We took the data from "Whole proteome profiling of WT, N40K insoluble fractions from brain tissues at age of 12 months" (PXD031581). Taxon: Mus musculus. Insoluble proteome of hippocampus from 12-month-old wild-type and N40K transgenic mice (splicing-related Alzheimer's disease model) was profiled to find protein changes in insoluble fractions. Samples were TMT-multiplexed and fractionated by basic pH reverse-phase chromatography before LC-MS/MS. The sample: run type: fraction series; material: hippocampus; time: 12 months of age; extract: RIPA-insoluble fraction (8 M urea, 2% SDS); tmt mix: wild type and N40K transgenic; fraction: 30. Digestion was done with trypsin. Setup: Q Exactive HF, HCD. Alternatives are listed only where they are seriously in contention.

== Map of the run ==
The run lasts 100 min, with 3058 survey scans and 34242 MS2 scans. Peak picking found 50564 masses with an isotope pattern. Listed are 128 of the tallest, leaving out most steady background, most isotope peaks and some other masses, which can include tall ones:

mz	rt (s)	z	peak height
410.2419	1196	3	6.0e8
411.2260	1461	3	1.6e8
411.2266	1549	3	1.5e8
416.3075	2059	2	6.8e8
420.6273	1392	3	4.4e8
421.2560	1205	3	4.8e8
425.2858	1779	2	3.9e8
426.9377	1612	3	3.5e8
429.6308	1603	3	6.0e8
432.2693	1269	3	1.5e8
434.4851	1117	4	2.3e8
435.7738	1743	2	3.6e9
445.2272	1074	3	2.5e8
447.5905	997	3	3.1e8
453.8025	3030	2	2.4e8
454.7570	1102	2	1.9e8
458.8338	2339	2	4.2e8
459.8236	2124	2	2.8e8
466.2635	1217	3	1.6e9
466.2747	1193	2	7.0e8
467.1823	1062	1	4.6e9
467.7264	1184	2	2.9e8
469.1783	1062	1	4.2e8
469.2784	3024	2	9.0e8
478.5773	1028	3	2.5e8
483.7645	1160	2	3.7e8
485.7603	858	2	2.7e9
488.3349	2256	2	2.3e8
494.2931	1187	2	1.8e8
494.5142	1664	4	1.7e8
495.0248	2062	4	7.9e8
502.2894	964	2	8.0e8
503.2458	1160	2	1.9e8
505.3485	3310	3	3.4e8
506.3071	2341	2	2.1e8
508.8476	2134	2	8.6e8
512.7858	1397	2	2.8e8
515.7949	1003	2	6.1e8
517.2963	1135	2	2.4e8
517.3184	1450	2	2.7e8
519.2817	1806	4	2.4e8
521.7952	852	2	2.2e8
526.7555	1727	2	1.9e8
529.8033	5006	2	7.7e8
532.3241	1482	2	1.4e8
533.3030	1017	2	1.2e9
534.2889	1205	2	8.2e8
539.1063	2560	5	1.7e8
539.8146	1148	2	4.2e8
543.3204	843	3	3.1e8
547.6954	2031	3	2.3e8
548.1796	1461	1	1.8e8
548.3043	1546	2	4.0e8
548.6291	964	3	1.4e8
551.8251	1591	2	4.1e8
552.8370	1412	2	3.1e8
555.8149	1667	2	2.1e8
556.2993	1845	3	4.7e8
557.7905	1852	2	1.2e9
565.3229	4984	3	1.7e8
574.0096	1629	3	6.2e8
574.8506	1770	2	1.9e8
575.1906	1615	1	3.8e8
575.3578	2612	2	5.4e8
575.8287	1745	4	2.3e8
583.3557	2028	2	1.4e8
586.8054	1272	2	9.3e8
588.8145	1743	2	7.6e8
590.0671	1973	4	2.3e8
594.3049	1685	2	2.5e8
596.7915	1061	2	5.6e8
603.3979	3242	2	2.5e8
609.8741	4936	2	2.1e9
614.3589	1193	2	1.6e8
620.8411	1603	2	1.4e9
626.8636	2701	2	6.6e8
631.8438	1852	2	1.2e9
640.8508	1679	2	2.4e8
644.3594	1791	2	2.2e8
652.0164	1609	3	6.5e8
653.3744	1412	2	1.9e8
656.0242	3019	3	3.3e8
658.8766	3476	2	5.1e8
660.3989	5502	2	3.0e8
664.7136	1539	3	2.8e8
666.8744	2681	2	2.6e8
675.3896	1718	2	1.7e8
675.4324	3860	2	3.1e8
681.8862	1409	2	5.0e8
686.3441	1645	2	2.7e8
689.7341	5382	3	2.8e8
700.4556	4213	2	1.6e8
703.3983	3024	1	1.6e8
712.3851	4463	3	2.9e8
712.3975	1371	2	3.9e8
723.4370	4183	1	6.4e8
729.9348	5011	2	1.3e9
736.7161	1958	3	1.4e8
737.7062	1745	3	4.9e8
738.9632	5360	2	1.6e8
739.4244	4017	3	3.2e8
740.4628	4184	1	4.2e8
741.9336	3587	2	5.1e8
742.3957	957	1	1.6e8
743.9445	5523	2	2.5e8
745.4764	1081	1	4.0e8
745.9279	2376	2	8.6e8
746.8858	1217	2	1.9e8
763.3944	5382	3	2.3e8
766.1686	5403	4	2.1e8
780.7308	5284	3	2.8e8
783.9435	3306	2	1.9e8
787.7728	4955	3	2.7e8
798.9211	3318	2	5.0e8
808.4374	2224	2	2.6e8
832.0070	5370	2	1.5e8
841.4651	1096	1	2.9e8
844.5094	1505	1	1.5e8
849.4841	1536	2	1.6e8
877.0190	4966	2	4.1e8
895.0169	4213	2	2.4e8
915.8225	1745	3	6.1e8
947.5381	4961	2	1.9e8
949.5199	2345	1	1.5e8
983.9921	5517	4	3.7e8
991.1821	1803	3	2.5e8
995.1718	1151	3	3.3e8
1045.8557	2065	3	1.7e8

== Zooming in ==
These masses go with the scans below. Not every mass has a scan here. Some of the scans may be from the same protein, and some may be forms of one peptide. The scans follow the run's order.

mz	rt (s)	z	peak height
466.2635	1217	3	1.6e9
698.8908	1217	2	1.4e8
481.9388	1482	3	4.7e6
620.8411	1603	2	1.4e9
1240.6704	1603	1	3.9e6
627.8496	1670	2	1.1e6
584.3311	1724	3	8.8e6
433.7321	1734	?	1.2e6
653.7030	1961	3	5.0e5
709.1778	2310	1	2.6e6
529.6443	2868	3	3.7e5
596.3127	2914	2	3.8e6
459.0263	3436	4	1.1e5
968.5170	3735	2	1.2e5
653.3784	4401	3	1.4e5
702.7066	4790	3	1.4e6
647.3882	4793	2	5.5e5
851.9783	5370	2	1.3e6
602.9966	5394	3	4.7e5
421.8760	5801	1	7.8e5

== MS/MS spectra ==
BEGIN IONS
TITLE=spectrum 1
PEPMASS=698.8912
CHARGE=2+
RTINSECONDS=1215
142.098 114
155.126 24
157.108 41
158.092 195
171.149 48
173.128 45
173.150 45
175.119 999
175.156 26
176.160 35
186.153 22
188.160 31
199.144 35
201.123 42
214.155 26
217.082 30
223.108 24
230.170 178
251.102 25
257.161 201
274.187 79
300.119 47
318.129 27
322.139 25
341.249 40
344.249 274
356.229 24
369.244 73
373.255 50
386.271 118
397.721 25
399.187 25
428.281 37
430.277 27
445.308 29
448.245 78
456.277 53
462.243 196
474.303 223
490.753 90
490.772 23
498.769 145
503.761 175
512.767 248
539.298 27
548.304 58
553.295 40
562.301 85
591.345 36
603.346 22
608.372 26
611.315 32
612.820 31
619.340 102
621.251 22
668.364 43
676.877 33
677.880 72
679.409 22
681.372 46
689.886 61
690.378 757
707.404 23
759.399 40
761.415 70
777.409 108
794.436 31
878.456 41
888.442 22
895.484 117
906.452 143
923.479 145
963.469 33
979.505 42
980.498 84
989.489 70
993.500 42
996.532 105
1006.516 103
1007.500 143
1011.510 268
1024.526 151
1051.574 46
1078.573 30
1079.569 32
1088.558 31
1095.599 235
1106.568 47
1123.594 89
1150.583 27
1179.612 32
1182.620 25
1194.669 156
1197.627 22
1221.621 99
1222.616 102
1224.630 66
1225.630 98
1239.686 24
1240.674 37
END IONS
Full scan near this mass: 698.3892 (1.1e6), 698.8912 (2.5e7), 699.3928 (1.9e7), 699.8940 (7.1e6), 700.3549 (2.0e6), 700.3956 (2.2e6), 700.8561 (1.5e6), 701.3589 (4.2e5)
Leading candidate: [TMT6plex]-RSYASETVVR - 0.99
Source protein: Glial fibrillary acidic protein (Gfap, P03995)
Fragment matches: 157.108: y1-H2O, 158.092: y1-NH3, 171.149: internal-VV-CO, 173.128: internal-TV-CO, 175.119: y1, 199.144: internal-VV, 201.123: internal-TV, 217.082: internal-SE, 223.108: internal-SY-CO, 230.170: cleaved tag, 251.102: internal-SY, 257.161: y2-NH3, 274.187: y2, 300.119: internal-SET-H2O, 318.129: internal-SET, 322.139: internal-SYA, 356.229: y3-NH3, 373.255: y3, 386.271: b1, 397.721: b5++, 445.308: a2, 456.277: b2-NH3, 462.243: b6++, 474.303: y4, 503.761: b7-H2O++, 512.767: b7++, 553.295: b8-H2O++, 562.301: b8++, 603.346: y5, 608.372: a3, 619.340: b3-NH3, 679.409: a4, 689.886: precursor-H2O++, 690.378: y6, 707.404: b4, 761.415: y7, 777.409: b5-NH3, 794.436: b5, 895.484: a6, 906.452: b6-NH3, 923.479: b6, 993.500: y9-H2O, 996.532: a7, 1006.516: b7-H2O, 1007.500: b7-NH3, 1011.510: y9, 1024.526: b7, 1095.599: a8, 1106.568: b8-NH3, 1123.594: b8

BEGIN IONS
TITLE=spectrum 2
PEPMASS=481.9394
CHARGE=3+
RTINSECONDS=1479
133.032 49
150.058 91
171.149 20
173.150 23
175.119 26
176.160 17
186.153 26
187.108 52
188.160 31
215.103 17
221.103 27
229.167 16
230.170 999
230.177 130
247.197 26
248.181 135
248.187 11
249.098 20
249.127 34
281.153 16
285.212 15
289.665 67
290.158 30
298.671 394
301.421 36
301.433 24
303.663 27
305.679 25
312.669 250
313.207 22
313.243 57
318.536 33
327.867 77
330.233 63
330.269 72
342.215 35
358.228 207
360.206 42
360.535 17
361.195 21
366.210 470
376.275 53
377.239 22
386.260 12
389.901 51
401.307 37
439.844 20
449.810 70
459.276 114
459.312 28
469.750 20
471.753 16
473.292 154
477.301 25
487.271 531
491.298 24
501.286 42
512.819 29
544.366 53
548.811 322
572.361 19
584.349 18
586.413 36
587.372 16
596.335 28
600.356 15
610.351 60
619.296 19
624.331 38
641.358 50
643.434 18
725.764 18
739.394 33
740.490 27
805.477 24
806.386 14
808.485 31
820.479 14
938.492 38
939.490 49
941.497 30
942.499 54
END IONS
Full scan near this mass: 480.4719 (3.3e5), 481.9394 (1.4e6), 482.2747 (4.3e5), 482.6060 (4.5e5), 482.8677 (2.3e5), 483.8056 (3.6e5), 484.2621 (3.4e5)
Leading candidate: [TMT6plex]-QEHK[TMT6plex]DVVM - 0.99
Source protein: Glial fibrillary acidic protein (Gfap, P03995)
Fragment matches: 150.058: y1, 230.170: cleaved tag, 249.127: y2, 303.663: b3-H2O++, 312.669: b3++, 330.233: a1, 358.228: b1, 459.276: a2, 487.271: b2, 491.298: b4++, 548.811: b5++, 572.361: internal-K[TMT6plex]DV, 596.335: a3, 610.351: internal-HK[TMT6plex]D, 624.331: b3, 739.394: internal-EHK[TMT6plex]D, 820.479: y5

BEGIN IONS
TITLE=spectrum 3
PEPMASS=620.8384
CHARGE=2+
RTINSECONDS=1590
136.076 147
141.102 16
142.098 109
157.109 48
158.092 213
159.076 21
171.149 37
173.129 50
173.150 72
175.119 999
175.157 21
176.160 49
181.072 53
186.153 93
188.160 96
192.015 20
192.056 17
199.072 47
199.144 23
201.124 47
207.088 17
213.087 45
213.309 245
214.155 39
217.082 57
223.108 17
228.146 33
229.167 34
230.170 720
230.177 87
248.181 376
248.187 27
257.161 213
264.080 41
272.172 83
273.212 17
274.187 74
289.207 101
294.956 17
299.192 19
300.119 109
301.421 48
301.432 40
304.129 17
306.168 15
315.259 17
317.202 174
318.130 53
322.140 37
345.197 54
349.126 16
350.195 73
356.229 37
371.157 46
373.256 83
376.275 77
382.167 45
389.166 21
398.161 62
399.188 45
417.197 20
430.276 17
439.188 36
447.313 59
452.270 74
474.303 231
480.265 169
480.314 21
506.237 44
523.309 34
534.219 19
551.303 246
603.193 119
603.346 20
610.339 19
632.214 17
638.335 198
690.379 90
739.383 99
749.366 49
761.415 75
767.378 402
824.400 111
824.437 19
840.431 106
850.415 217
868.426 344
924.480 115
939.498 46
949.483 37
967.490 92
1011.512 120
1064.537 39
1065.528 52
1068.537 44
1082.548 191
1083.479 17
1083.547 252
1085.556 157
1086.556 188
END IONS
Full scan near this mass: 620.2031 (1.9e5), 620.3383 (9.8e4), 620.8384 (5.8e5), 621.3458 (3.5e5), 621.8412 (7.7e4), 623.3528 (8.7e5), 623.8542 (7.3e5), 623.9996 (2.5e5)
Against scan 1, this peptide measures about 156.11 Da lighter. The peaks in common include scan 1's y1, y2, y3, y4, y5, y6 and y7. Moved by the same mass: scan 1's b4 to 551.303 (b3 here), b5 to 638.335 (b4 here), b6 to 767.378 (b5 here), b7 to 868.426 (b6 here), b8 to 967.490 (b7 here).
Leading candidate: [TMT6plex]-SYASETVVR - 0.99
Source protein: Glial fibrillary acidic protein (Gfap, P03995)
Fragment matches: 136.076: Imm-Y, 157.109: y1-H2O, 158.092: y1-NH3, 159.076: internal-AS, 171.149: internal-VV-CO, 173.129: internal-TV-CO, 175.119: y1, 199.072: internal-SE-H2O, 199.144: internal-VV, 201.124: internal-TV, 217.082: internal-SE, 230.170: cleaved tag, 257.161: y2-NH3, 274.187: y2, 289.207: a1, 300.119: internal-SET-H2O, 304.129: internal-YAS-H2O, 317.202: b1, 318.130: internal-SET, 322.140: internal-YAS, 356.229: y3-NH3, 373.256: y3, 389.166: internal-ASET, 417.197: internal-SETV, 452.270: a2, 474.303: y4, 480.265: b2, 523.309: a3, 551.303: b3, 603.346: y5, 610.339: a4, 638.335: b4, 690.379: y6, 739.383: a5, 749.366: b5-H2O, 761.415: y7, 767.378: b5, 840.431: a6, 850.415: b6-H2O, 868.426: b6, 924.480: y8, 939.498: a7, 949.483: b7-H2O, 967.490: b7

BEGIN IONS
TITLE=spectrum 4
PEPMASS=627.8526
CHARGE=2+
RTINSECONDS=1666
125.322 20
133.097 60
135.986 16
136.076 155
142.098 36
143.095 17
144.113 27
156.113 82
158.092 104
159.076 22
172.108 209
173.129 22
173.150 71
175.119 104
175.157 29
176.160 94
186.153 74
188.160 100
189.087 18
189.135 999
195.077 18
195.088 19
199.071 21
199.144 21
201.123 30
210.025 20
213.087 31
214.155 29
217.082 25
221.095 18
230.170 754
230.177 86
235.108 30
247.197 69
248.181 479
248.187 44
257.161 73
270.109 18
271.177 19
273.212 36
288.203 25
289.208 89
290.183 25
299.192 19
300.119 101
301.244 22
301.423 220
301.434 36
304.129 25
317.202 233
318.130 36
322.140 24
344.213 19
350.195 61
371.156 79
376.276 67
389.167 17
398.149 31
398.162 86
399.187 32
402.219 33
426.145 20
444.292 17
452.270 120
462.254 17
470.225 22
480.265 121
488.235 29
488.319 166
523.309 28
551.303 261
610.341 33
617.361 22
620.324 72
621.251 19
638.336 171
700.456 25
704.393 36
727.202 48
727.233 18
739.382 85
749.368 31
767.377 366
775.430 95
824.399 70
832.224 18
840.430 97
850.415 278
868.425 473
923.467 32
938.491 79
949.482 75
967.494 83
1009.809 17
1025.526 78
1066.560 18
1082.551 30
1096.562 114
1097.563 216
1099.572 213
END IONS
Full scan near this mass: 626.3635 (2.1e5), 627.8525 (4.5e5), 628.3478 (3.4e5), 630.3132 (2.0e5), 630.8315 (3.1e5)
Relative to scan 3, the neutral mass is about 14.03 Da heavier. Recurring here: scan 3's b1, b2, b3, b4, b5, b6 and b7. Moved by the same mass: that scan's y5 to 617.361, y6 to 704.393, y7 to 775.430, y8 to 938.491.
Leading candidate: [TMT6plex]-SYASETVVR[Methyl] - 0.90
Source protein: Glial fibrillary acidic protein (Gfap, P03995)
Fragment matches: 136.076: Imm-Y, 159.076: internal-AS, 172.108: y1-NH3, 173.129: internal-TV-CO, 189.087: internal-SE-CO, 189.135: y1, 199.071: internal-SE-H2O, 199.144: internal-VV, 201.123: internal-TV, 217.082: internal-SE, 230.170: cleaved tag, 235.108: internal-YA, 271.177: y2-NH3, 288.203: y2, 289.208: a1, 300.119: internal-SET-H2O, 304.129: internal-YAS-H2O, 317.202: b1, 318.130: internal-SET, 322.140: internal-YAS, 389.167: internal-ASET, 452.270: a2, 462.254: b2-H2O, 480.265: b2, 488.319: y4, 523.309: a3, 551.303: b3, 610.341: a4, 617.361: y5, 620.324: b4-H2O, 638.336: b4, 704.393: y6, 739.382: a5, 749.368: b5-H2O, 767.377: b5, 775.430: y7, 840.430: a6, 850.415: b6-H2O, 868.425: b6, 938.491: y8, 949.482: b7-H2O, 967.494: b7, 1066.560: b8

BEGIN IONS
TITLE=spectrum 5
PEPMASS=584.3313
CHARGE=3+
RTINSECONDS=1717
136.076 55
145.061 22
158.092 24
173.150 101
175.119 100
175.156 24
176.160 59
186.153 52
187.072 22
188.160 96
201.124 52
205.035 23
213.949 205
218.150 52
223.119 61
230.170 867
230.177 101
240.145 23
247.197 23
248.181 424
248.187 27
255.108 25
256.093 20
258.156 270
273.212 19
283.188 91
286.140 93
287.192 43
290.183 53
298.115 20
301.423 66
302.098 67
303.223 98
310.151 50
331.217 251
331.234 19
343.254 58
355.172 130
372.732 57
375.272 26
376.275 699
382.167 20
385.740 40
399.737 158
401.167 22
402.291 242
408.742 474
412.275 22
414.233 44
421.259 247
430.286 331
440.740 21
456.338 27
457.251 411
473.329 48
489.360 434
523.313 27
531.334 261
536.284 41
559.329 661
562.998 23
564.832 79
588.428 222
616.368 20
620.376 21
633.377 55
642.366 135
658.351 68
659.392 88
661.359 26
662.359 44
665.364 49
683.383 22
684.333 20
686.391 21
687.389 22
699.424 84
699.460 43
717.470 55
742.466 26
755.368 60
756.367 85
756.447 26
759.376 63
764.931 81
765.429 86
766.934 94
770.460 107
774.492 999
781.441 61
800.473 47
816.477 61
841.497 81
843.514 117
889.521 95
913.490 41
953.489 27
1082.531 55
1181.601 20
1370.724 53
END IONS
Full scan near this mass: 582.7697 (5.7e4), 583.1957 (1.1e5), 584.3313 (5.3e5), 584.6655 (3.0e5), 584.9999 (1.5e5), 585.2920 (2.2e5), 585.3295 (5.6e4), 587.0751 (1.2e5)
Leading candidate: [TMT6plex]-TVEM[Oxidation]RDGEVIK[TMT6plex] - 0.99
Source protein: Glial fibrillary acidic protein (Gfap, P03995)
Fragment matches: 230.170: cleaved tag, 286.140: internal-GEV, 302.098: internal-DGE, 303.223: a1, 331.217: b1, 376.275: y1, 401.167: internal-DGEV, 402.291: a2, 412.275: b2-H2O, 430.286: b2, 489.360: y2, 523.313: y7++, 531.334: a3, 559.329: b3, 562.998: precursor-CH4SO+++, 588.428: y3, 642.366: b4-CH4SO, 661.359: y9++, 699.460: y4-H2O, 717.470: y4, 774.492: y5, 889.521: y6, 913.490: b6-CH4SO

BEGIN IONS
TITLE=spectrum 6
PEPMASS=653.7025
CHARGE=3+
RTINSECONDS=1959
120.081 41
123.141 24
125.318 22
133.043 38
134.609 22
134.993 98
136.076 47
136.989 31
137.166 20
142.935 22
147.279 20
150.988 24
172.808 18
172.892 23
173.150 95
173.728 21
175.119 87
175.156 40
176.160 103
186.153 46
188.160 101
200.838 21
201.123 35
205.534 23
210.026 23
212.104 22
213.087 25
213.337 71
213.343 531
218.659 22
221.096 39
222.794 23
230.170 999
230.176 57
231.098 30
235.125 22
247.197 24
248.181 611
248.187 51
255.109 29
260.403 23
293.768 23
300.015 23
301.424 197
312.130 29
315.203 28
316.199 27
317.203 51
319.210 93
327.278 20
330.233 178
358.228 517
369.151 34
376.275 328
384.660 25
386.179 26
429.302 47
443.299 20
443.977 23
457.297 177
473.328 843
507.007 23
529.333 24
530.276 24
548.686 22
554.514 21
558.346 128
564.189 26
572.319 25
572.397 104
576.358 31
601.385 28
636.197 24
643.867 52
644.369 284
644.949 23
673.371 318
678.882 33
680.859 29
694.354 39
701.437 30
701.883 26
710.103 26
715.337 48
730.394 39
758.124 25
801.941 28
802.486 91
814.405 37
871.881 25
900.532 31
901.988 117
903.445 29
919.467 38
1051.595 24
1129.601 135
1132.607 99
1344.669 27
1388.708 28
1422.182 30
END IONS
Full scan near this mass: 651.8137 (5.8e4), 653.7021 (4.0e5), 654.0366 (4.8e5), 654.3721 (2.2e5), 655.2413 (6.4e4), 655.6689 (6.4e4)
Leading candidate: [TMT6plex]-QVTN[Deamidated]GGDRVTEVPK[TMT6plex] - 0.99
Source protein: Neuroblastoma amplified sequence (Nbas, E9Q411)
Fragment matches: 230.170: cleaved tag, 330.233: a1, 358.228: b1, 376.275: y1, 386.179: internal-GGDR, 429.302: a2, 457.297: b2, 473.328: y2, 529.333: y7++, 558.346: b3, 572.397: y3, 643.867: y10++, 673.371: b4, 694.354: b11++, 701.437: y4, 730.394: b5, 802.486: y5

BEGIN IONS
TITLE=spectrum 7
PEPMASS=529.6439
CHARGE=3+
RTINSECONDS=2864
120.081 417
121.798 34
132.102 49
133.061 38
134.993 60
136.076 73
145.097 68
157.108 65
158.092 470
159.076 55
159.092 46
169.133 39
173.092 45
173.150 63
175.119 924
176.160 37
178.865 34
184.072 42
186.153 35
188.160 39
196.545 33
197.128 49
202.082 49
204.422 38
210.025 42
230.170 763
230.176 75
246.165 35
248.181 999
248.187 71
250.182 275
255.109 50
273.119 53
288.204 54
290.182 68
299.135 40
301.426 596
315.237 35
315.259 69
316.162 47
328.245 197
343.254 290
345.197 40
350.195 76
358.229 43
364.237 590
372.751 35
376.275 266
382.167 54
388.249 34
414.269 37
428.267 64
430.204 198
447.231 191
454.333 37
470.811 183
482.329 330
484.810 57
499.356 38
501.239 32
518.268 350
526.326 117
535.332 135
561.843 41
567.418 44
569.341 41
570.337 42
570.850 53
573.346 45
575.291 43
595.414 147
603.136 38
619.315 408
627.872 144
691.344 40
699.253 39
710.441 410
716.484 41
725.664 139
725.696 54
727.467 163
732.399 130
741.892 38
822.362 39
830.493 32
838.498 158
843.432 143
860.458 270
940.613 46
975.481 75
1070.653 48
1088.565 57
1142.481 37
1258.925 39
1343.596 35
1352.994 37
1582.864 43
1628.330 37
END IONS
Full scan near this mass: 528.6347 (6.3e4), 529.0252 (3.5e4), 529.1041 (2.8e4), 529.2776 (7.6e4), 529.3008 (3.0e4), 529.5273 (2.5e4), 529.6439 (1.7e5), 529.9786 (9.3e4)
Leading candidate: [TMT6plex]-LRLDQLTANSAR - 0.99
Source protein: Glial fibrillary acidic protein (Gfap, P03995)
Fragment matches: 145.097: internal-TA-CO, 157.108: y1-H2O, 158.092: y1-NH3, 159.076: internal-SA, 173.092: internal-TA, 175.119: y1, 184.072: internal-NS-H2O, 202.082: internal-NS, 230.170: cleaved tag, 250.182: b2++, 255.109: internal-ANS-H2O, 273.119: internal-ANS, 315.259: a1, 316.162: y3-NH3, 343.254: b1, 364.237: b4++, 428.267: b5++, 430.204: y4-NH3, 447.231: y4, 482.329: b2-NH3, 484.810: b6++, 499.356: b2, 501.239: y5-NH3, 518.268: y5, 526.326: b7-H2O++, 535.332: b7++, 561.843: b8-H2O++, 570.850: b8++, 595.414: b3-NH3, 619.315: y6, 627.872: b9++, 710.441: b4-NH3, 727.467: b4, 732.399: y7, 838.498: b5-NH3, 843.432: y8-NH3, 860.458: y8, 975.481: y9, 1088.565: y10

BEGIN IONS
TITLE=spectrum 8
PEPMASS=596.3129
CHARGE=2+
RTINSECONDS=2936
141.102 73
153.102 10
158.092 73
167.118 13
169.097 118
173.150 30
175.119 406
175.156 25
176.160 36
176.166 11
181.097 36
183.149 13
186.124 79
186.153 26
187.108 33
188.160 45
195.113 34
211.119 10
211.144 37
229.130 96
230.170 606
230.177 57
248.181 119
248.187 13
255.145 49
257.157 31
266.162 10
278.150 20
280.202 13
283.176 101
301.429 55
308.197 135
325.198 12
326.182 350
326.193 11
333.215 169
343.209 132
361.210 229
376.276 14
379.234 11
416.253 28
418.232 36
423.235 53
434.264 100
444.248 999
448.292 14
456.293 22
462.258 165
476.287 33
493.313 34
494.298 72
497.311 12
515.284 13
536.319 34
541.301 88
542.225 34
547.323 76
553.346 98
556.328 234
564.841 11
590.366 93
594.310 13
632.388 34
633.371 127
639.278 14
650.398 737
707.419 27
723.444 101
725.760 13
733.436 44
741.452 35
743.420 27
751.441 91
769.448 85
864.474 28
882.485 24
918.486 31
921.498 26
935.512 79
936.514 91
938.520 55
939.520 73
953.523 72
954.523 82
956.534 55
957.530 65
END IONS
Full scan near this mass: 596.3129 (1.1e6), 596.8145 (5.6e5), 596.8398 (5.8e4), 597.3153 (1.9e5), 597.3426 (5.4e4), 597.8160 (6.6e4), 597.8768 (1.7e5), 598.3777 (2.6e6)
Leading candidate: [TMT6plex]-MT[Phospho]PPLPAR - 0.99
Source protein: Glial fibrillary acidic protein (Gfap, P03995)
Fragment matches: 141.102: internal-PA-CO, 158.092: y1-NH3, 167.118: internal-PP-CO, 169.097: internal-PA, 175.119: y1, 183.149: internal-PL-CO, 195.113: internal-PP, 211.144: internal-PL, 229.130: y2-NH3, 230.170: cleaved tag, 308.197: internal-PPL, 325.198: y3-H2O, 326.182: y3-NH3, 333.215: a1, 343.209: y3, 361.210: b1, 379.234: internal-PLPA, 444.248: b2-H3PO4, 456.293: y4, 476.287: internal-PPLPA, 536.319: y5-NH3, 541.301: b3-H3PO4, 542.225: b2, 547.323: precursor-H3PO4++, 553.346: y5, 633.371: y6-NH3, 639.278: b3, 650.398: y6, 733.436: y7-H3PO4, 751.441: b5-H3PO4

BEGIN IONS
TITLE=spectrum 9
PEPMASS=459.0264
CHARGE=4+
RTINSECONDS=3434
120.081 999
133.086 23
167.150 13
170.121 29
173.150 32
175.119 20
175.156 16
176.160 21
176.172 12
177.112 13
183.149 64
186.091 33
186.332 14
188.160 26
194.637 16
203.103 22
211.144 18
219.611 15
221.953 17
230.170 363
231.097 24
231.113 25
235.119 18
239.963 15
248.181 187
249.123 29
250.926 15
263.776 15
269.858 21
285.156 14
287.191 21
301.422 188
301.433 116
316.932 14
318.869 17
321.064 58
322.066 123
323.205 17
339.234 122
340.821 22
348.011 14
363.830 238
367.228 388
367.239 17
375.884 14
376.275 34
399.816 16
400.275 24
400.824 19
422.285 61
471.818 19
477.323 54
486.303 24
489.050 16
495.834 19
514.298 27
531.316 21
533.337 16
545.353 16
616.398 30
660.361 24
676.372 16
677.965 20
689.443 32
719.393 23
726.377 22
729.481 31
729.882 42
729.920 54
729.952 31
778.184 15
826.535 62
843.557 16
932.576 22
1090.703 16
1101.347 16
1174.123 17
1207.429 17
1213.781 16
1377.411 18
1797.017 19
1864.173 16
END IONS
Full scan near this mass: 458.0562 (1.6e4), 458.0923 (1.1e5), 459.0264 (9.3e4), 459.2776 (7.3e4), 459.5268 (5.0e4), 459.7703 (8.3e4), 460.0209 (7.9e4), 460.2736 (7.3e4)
Leading candidate: [TMT6plex]-HFTEFVPLRTK[TMT6plex] - 0.99
Source protein: V-type proton ATPase catalytic subunit A (Atp6v1a, P50516)
Fragment matches: 120.081: Imm-F, 183.149: internal-PL-CO, 203.103: internal-TE-CO, 211.144: internal-PL, 230.170: cleaved tag, 231.097: internal-TE, 231.113: internal-FT-H2O, 249.123: internal-FT, 339.234: a1, 367.228: b1, 376.275: y1, 422.285: y5++, 471.818: y6++, 477.323: y2, 486.303: a2, 514.298: b2, 545.353: y7++, 616.398: y3-NH3, 726.377: b4-H2O, 729.481: y4-NH3, 826.535: y5-NH3, 843.557: y5

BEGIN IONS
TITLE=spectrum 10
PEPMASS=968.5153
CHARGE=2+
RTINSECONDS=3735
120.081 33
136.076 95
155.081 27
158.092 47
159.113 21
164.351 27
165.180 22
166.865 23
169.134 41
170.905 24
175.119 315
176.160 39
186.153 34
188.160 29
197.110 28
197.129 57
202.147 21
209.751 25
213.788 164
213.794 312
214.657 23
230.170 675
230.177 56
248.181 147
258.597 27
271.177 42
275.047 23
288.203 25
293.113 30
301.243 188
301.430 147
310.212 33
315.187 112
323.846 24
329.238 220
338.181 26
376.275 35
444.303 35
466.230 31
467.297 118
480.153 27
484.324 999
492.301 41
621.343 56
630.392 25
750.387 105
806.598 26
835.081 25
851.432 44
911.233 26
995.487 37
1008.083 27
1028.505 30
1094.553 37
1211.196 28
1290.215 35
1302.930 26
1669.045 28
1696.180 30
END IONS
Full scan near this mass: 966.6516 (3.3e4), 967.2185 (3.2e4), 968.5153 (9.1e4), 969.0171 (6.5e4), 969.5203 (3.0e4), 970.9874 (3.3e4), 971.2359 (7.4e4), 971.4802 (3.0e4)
Leading candidate: [TMT6plex]-VYEETSGVSVGDPVLR - 0.99
Source protein: V-type proton ATPase catalytic subunit A (Atp6v1a, P50516)
Fragment matches: 136.076: Imm-Y, 158.092: y1-NH3, 169.134: internal-PV-CO, 175.119: y1, 197.129: internal-PV, 230.170: cleaved tag, 271.177: y2-NH3, 288.203: y2, 293.113: internal-YE, 301.243: a1, 310.212: internal-PVL, 329.238: b1, 467.297: y4-NH3, 484.324: y4, 492.301: b2, 621.343: b3, 750.387: b4, 851.432: b5, 995.487: b7, 1094.553: b8

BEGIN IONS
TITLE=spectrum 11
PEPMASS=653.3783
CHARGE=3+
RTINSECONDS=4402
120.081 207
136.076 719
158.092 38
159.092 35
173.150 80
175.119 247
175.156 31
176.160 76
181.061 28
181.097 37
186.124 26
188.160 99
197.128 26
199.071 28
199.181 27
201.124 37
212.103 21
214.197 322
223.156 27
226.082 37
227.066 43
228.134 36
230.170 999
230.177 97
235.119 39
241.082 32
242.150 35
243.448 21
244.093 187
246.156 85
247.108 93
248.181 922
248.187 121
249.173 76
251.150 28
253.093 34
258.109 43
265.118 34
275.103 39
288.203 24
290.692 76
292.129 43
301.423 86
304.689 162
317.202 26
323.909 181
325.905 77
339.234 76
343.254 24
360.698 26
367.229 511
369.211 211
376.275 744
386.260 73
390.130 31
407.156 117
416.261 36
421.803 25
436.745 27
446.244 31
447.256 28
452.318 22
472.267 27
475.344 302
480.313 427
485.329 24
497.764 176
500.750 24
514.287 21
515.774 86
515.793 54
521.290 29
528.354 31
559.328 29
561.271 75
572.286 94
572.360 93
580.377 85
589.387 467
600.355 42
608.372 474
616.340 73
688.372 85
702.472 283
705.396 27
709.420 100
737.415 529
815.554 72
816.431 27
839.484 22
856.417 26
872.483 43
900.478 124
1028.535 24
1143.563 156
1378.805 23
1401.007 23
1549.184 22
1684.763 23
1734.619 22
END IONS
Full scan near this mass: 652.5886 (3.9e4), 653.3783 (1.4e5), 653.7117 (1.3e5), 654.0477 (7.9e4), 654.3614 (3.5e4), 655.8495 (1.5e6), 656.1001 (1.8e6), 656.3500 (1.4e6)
Leading candidate: [TMT6plex]-HLQEYQDLLNVK[TMT6plex] - 0.99
Source protein: Glial fibrillary acidic protein (Gfap, P03995)
Fragment matches: 136.076: Imm-Y, 228.134: internal-LN, 230.170: cleaved tag, 242.150: internal-LQ, 244.093: internal-QD, 258.109: internal-QE, 292.129: internal-YQ, 304.689: b3++, 339.234: a1, 360.698: b4-NH3++, 367.229: b1, 369.211: b4++, 376.275: y1, 407.156: internal-YQD, 452.318: a2, 475.344: y2, 480.313: b2, 572.286: b7++, 572.360: y3-NH3, 580.377: a3, 589.387: y3, 608.372: b3, 702.472: y4, 709.420: a4, 737.415: b4, 815.554: y5, 872.483: a5, 900.478: b5, 1028.535: b6, 1143.563: b7

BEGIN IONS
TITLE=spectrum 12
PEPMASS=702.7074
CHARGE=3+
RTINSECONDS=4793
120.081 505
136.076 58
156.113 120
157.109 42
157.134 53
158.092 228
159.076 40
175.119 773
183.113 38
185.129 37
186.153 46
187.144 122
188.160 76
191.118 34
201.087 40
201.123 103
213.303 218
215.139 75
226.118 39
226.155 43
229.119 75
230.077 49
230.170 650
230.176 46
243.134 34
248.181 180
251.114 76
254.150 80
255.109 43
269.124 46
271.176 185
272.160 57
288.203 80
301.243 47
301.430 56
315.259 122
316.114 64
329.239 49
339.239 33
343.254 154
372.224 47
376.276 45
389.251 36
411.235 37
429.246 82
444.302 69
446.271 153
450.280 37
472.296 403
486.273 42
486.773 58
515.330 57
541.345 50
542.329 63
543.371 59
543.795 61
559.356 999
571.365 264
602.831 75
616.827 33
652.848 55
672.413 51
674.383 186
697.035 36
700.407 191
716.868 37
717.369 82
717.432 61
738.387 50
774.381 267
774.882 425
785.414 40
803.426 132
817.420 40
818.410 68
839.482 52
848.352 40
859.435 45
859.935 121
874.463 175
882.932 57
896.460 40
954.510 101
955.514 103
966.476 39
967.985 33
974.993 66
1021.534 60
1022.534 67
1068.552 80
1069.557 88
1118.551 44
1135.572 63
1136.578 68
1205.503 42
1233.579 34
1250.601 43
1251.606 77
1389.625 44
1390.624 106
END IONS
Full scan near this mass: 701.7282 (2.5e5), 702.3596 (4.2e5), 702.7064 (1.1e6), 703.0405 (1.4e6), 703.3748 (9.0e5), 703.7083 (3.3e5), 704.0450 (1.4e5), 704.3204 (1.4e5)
Leading candidate: [TMT6plex]-LEVERDNFAQ[Deamidated]DLGTLR - 0.99
Source protein: Glial fibrillary acidic protein (Gfap, P03995)
Fragment matches: 120.081: Imm-F, 157.109: y1-H2O, 158.092: y1-NH3, 159.076: internal-GT, 175.119: y1, 187.144: internal-TL-CO, 201.087: internal-AQ[Deamidated], 201.123: internal-EV-CO, 215.139: internal-TL, 229.119: internal-EV, 230.077: internal-DN, 230.170: cleaved tag, 254.150: internal-LGT-H2O, 271.176: y2-NH3, 272.160: internal-LGT, 288.203: y2, 315.259: a1, 316.114: internal-AQ[Deamidated]D, 343.254: b1, 372.224: y3-NH3, 389.251: y3, 429.246: y4-NH3, 444.302: a2, 446.271: y4, 472.296: b2, 486.273: b6++, 541.345: y5-H2O, 542.329: y5-NH3, 543.371: a3, 559.356: y5, 571.365: b3, 616.827: b8++, 672.413: a4, 674.383: y6, 697.035: precursor-NH3+++, 700.407: b4, 716.868: b10++, 774.381: b11++, 774.882: b11++ M+1, 785.414: y7-H2O, 803.426: y7, 839.482: b5-NH3, 859.435: b13++, 874.463: y8, 954.510: b6-NH3, 955.514: b6-NH3 M+1, 1021.534: y9, 1022.534: y9 M+1, 1068.552: b7-NH3, 1069.557: b7-NH3 M+1, 1118.551: y10-NH3, 1135.572: y10, 1136.578: y10 M+1, 1233.579: y11-NH3, 1250.601: y11

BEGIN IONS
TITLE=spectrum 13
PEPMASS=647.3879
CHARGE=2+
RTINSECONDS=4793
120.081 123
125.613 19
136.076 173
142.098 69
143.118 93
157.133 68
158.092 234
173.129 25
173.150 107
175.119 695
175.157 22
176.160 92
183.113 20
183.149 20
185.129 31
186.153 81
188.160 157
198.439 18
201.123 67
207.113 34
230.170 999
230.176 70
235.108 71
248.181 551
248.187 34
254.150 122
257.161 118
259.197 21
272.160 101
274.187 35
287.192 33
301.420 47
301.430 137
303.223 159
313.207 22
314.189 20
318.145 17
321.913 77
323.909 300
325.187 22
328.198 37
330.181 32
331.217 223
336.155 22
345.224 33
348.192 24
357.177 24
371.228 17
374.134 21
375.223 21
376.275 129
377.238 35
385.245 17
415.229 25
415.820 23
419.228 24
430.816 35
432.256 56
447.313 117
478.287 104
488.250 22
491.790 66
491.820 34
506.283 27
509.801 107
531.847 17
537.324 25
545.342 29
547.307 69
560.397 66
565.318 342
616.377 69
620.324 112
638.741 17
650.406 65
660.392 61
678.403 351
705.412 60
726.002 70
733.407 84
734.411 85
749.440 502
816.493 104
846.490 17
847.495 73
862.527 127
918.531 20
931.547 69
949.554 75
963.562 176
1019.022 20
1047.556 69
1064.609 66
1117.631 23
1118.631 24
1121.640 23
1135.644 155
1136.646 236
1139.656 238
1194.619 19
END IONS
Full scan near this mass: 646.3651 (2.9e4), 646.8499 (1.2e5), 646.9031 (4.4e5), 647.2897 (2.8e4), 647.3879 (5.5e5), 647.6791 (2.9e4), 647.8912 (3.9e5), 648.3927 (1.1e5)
Leading candidate: [TMT6plex]-TFSIALSAVR - 0.99
Source protein: Neuroblastoma amplified sequence (Nbas, E9Q411)
Fragment matches: 120.081: Imm-F, 158.092: y1-NH3, 175.119: y1, 230.170: cleaved tag, 254.150: internal-SIA-H2O, 257.161: y2-NH3, 272.160: internal-SIA, 274.187: y2, 303.223: a1, 328.198: y3-NH3, 330.181: internal-FSI-H2O, 331.217: b1, 345.224: y3, 348.192: internal-FSI, 371.228: internal-LSAV, 385.245: internal-SIAL, 415.229: y4-NH3, 419.228: internal-FSIA, 432.256: y4, 478.287: b2, 537.324: a3, 545.342: y5, 547.307: b3-H2O, 565.318: b3, 616.377: y6, 650.406: a4, 660.392: b4-H2O, 678.403: b4, 749.440: b5, 816.493: y8, 862.527: b6, 931.547: b7-H2O, 949.554: b7, 963.562: y9

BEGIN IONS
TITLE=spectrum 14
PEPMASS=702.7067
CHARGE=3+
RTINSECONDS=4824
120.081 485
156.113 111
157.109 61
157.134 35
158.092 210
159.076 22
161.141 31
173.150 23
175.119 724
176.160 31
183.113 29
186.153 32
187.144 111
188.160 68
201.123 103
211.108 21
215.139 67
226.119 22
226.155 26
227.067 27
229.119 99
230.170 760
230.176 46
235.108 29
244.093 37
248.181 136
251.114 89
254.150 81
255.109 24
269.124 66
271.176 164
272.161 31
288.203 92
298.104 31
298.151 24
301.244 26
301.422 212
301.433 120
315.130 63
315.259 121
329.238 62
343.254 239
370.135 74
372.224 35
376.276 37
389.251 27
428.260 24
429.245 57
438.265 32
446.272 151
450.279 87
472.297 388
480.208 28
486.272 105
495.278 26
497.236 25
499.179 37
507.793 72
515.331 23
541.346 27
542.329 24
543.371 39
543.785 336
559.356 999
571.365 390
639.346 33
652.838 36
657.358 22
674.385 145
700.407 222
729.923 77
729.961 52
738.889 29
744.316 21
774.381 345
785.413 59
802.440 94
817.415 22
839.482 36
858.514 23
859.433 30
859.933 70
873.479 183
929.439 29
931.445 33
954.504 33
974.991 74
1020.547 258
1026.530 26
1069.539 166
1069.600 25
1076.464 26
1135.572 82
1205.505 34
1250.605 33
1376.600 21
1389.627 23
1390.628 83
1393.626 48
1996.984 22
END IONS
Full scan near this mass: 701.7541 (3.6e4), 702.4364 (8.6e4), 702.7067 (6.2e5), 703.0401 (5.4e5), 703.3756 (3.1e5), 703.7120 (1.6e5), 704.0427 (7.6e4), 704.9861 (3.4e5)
The same precursor as scan 12. A modification may sit on another residue here, which would move the fragments between the two sites. Shared peaks include scan 12's y1, y2, y3, y4, y5, y6, y10 and y11.
Leading candidate: [TMT6plex]-LEVERDN[Deamidated]FAQDLGTLR - 0.99
Source protein: Glial fibrillary acidic protein (Gfap, P03995)
Fragment matches: 120.081: Imm-F, 157.109: y1-H2O, 158.092: y1-NH3, 159.076: internal-GT, 175.119: y1, 187.144: internal-TL-CO, 201.123: internal-EV-CO, 211.108: internal-EV-H2O, 215.139: internal-TL, 229.119: internal-EV, 230.170: cleaved tag, 244.093: internal-QD, 254.150: internal-LGT-H2O, 271.176: y2-NH3, 272.161: internal-LGT, 288.203: y2, 315.130: internal-AQD, 315.259: a1, 343.254: b1, 372.224: y3-NH3, 389.251: y3, 428.260: y4-H2O, 429.245: y4-NH3, 446.272: y4, 472.297: b2, 486.272: b6++, 541.346: y5-H2O, 542.329: y5-NH3, 543.371: a3, 543.785: b7++, 559.356: y5, 571.365: b3, 652.838: b9++, 657.358: y6-NH3, 674.385: y6, 700.407: b4, 774.381: b11++, 785.413: y7-NH3, 802.440: y7, 839.482: b5-NH3, 859.433: b13++, 873.479: y8, 954.504: b6-NH3, 1020.547: y9, 1069.539: b7-NH3, 1135.572: y10, 1250.605: y11

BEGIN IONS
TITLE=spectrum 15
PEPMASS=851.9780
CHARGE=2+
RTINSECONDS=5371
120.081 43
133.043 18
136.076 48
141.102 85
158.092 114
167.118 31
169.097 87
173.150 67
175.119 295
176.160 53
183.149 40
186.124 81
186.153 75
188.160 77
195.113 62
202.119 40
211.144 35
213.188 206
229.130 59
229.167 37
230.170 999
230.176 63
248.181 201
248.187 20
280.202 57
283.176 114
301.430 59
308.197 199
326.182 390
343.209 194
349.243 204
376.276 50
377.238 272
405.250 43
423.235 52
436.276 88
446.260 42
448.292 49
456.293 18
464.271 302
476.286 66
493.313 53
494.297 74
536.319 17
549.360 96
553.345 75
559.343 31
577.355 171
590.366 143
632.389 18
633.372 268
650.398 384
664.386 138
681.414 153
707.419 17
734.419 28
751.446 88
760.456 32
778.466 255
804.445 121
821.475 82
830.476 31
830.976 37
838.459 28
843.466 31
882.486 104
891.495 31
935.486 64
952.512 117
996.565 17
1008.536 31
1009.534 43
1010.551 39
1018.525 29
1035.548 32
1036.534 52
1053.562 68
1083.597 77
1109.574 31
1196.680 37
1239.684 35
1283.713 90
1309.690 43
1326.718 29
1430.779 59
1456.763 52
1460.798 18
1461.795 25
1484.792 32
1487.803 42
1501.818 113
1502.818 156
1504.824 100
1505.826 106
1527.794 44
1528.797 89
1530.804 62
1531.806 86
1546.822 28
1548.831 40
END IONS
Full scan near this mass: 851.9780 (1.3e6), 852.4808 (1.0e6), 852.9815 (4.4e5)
Relative to scan 8, this peptide measures about 511.33 Da heavier. Recurring here: scan 8's y1, y3, y4, y5 and y6. Moved by the same mass: scan 8's b2 to 1053.562 (b7 here).
Leading candidate: [TMT6plex]-FSLSR[Deamidated]MTPPLPAR - 0.90
Source protein: Glial fibrillary acidic protein (Gfap, P03995)
Fragment matches: 120.081: Imm-F, 141.102: internal-PA-CO, 158.092: y1-NH3, 167.118: internal-PP-CO, 169.097: internal-PA, 175.119: y1, 183.149: internal-PL-CO, 195.113: internal-PP, 211.144: internal-PL, 229.130: y2-NH3, 230.170: cleaved tag, 308.197: internal-PPL, 326.182: y3-NH3, 343.209: y3, 349.243: a1, 377.238: b1, 405.250: internal-PPLP, 436.276: a2, 446.260: b2-H2O, 456.293: y4, 464.271: b2, 476.286: internal-PPLPA, 536.319: y5-NH3, 549.360: a3, 553.345: y5, 559.343: b3-H2O, 577.355: b3, 633.372: y6-NH3, 650.398: y6, 664.386: b4, 734.419: y7-NH3, 751.446: y7, 804.445: b5-NH3, 821.475: b5, 843.466: precursor-NH3++, 882.486: y8, 935.486: b6-NH3, 952.512: b6, 1035.548: b7-H2O, 1036.534: b7-NH3, 1053.562: b7, 1109.574: y10-NH3, 1239.684: y11, 1309.690: y12-NH3, 1326.718: y12

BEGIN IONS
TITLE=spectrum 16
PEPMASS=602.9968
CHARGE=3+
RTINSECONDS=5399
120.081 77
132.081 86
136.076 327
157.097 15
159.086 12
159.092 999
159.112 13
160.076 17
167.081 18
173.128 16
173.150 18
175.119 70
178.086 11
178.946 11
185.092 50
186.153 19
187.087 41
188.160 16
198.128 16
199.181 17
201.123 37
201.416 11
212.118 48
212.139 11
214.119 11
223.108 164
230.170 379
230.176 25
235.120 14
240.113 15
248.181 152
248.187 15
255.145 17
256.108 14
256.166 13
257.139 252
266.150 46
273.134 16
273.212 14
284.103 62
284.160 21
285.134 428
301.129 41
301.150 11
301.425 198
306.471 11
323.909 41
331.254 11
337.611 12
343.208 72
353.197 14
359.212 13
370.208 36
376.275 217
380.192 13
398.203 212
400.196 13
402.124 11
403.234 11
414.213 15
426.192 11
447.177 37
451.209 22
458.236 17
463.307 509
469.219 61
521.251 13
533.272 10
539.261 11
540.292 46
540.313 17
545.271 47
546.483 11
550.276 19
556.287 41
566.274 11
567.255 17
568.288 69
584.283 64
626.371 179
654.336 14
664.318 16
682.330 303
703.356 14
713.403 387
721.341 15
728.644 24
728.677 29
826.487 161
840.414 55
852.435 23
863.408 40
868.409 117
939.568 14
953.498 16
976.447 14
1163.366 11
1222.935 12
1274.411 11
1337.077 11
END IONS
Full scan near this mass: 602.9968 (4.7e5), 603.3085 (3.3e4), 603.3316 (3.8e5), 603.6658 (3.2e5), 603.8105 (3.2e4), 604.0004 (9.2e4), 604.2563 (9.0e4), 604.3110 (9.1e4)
Leading candidate: HFPSVNWLISYSK[TMT6plex] - 0.99
Source protein: V-type proton ATPase catalytic subunit A (Atp6v1a, P50516)
Fragment matches: 120.081: Imm-F, 136.076: Imm-Y, 157.097: internal-PS-CO, 159.092: Imm-W, 167.081: internal-PS-H2O, 173.128: internal-IS-CO, 185.092: internal-PS, 201.123: internal-IS, 214.119: internal-VN, 230.170: cleaved tag, 257.139: a2, 266.150: internal-PSV-H2O, 273.134: internal-NW-CO, 284.160: internal-PSV, 285.134: b2, 301.129: internal-NW, 301.150: internal-SVN, 376.275: y1, 398.203: internal-PSVN, 400.196: internal-VNW, 414.213: internal-NWL, 426.192: b7-NH3++, 451.209: b4-H2O, 463.307: y2, 469.219: b4, 540.292: a5, 550.276: b5-H2O, 568.288: b5, 584.283: internal-PSVNW, 626.371: y3, 654.336: a6, 664.318: b6-H2O, 682.330: b6, 713.403: y4, 826.487: y5, 840.414: a7, 868.409: b7, 939.568: y6

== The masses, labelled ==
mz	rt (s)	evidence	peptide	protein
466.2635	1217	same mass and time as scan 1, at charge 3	[TMT6plex]-RSYASETVVR	Gfap
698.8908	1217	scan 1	[TMT6plex]-RSYASETVVR	Gfap
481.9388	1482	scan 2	[TMT6plex]-QEHK[TMT6plex]DVVM	Gfap
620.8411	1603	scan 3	[TMT6plex]-SYASETVVR	Gfap
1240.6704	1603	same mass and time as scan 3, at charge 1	[TMT6plex]-SYASETVVR	Gfap
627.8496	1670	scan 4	[TMT6plex]-SYASETVVR[Methyl]	Gfap
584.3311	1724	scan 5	[TMT6plex]-TVEM[Oxidation]RDGEVIK[TMT6plex]	Gfap
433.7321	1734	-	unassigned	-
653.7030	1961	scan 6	[TMT6plex]-QVTN[Deamidated]GGDRVTEVPK[TMT6plex]	Nbas
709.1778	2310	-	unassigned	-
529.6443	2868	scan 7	[TMT6plex]-LRLDQLTANSAR	Gfap
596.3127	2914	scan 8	[TMT6plex]-MT[Phospho]PPLPAR	Gfap
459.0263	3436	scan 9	[TMT6plex]-HFTEFVPLRTK[TMT6plex]	Atp6v1a
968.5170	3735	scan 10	[TMT6plex]-VYEETSGVSVGDPVLR	Atp6v1a
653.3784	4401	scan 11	[TMT6plex]-HLQEYQDLLNVK[TMT6plex]	Gfap
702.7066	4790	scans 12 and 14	[TMT6plex]-LEVERDN[Deamidated]FAQDLGTLR	Gfap
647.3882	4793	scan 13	[TMT6plex]-TFSIALSAVR	Nbas
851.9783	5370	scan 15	[TMT6plex]-FSLSR[Deamidated]MTPPLPAR	Gfap
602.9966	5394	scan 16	HFPSVNWLISYSK[TMT6plex]	Atp6v1a
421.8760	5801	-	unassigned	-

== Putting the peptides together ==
- Scans 1, 2, 3, 4, 5, 7, 8, 11, 12, 14 and 15: 9 peptides of Glial fibrillary acidic protein (Gfap, P03995). These scans cover residues 11-20, 34-46, 122-149, 342-353, 409-419 and 423-430 of its 430 residues.
- Scans 6 and 13: 2 peptides of Neuroblastoma amplified sequence (Nbas, E9Q411). These scans cover residues 284-297 and 2344-2353 of its 2356 residues.
- Scans 9, 10 and 16: 3 peptides of V-type proton ATPase catalytic subunit A (Atp6v1a, P50516). These scans cover residues 66-81, 444-456 and 468-478 of its 617 residues.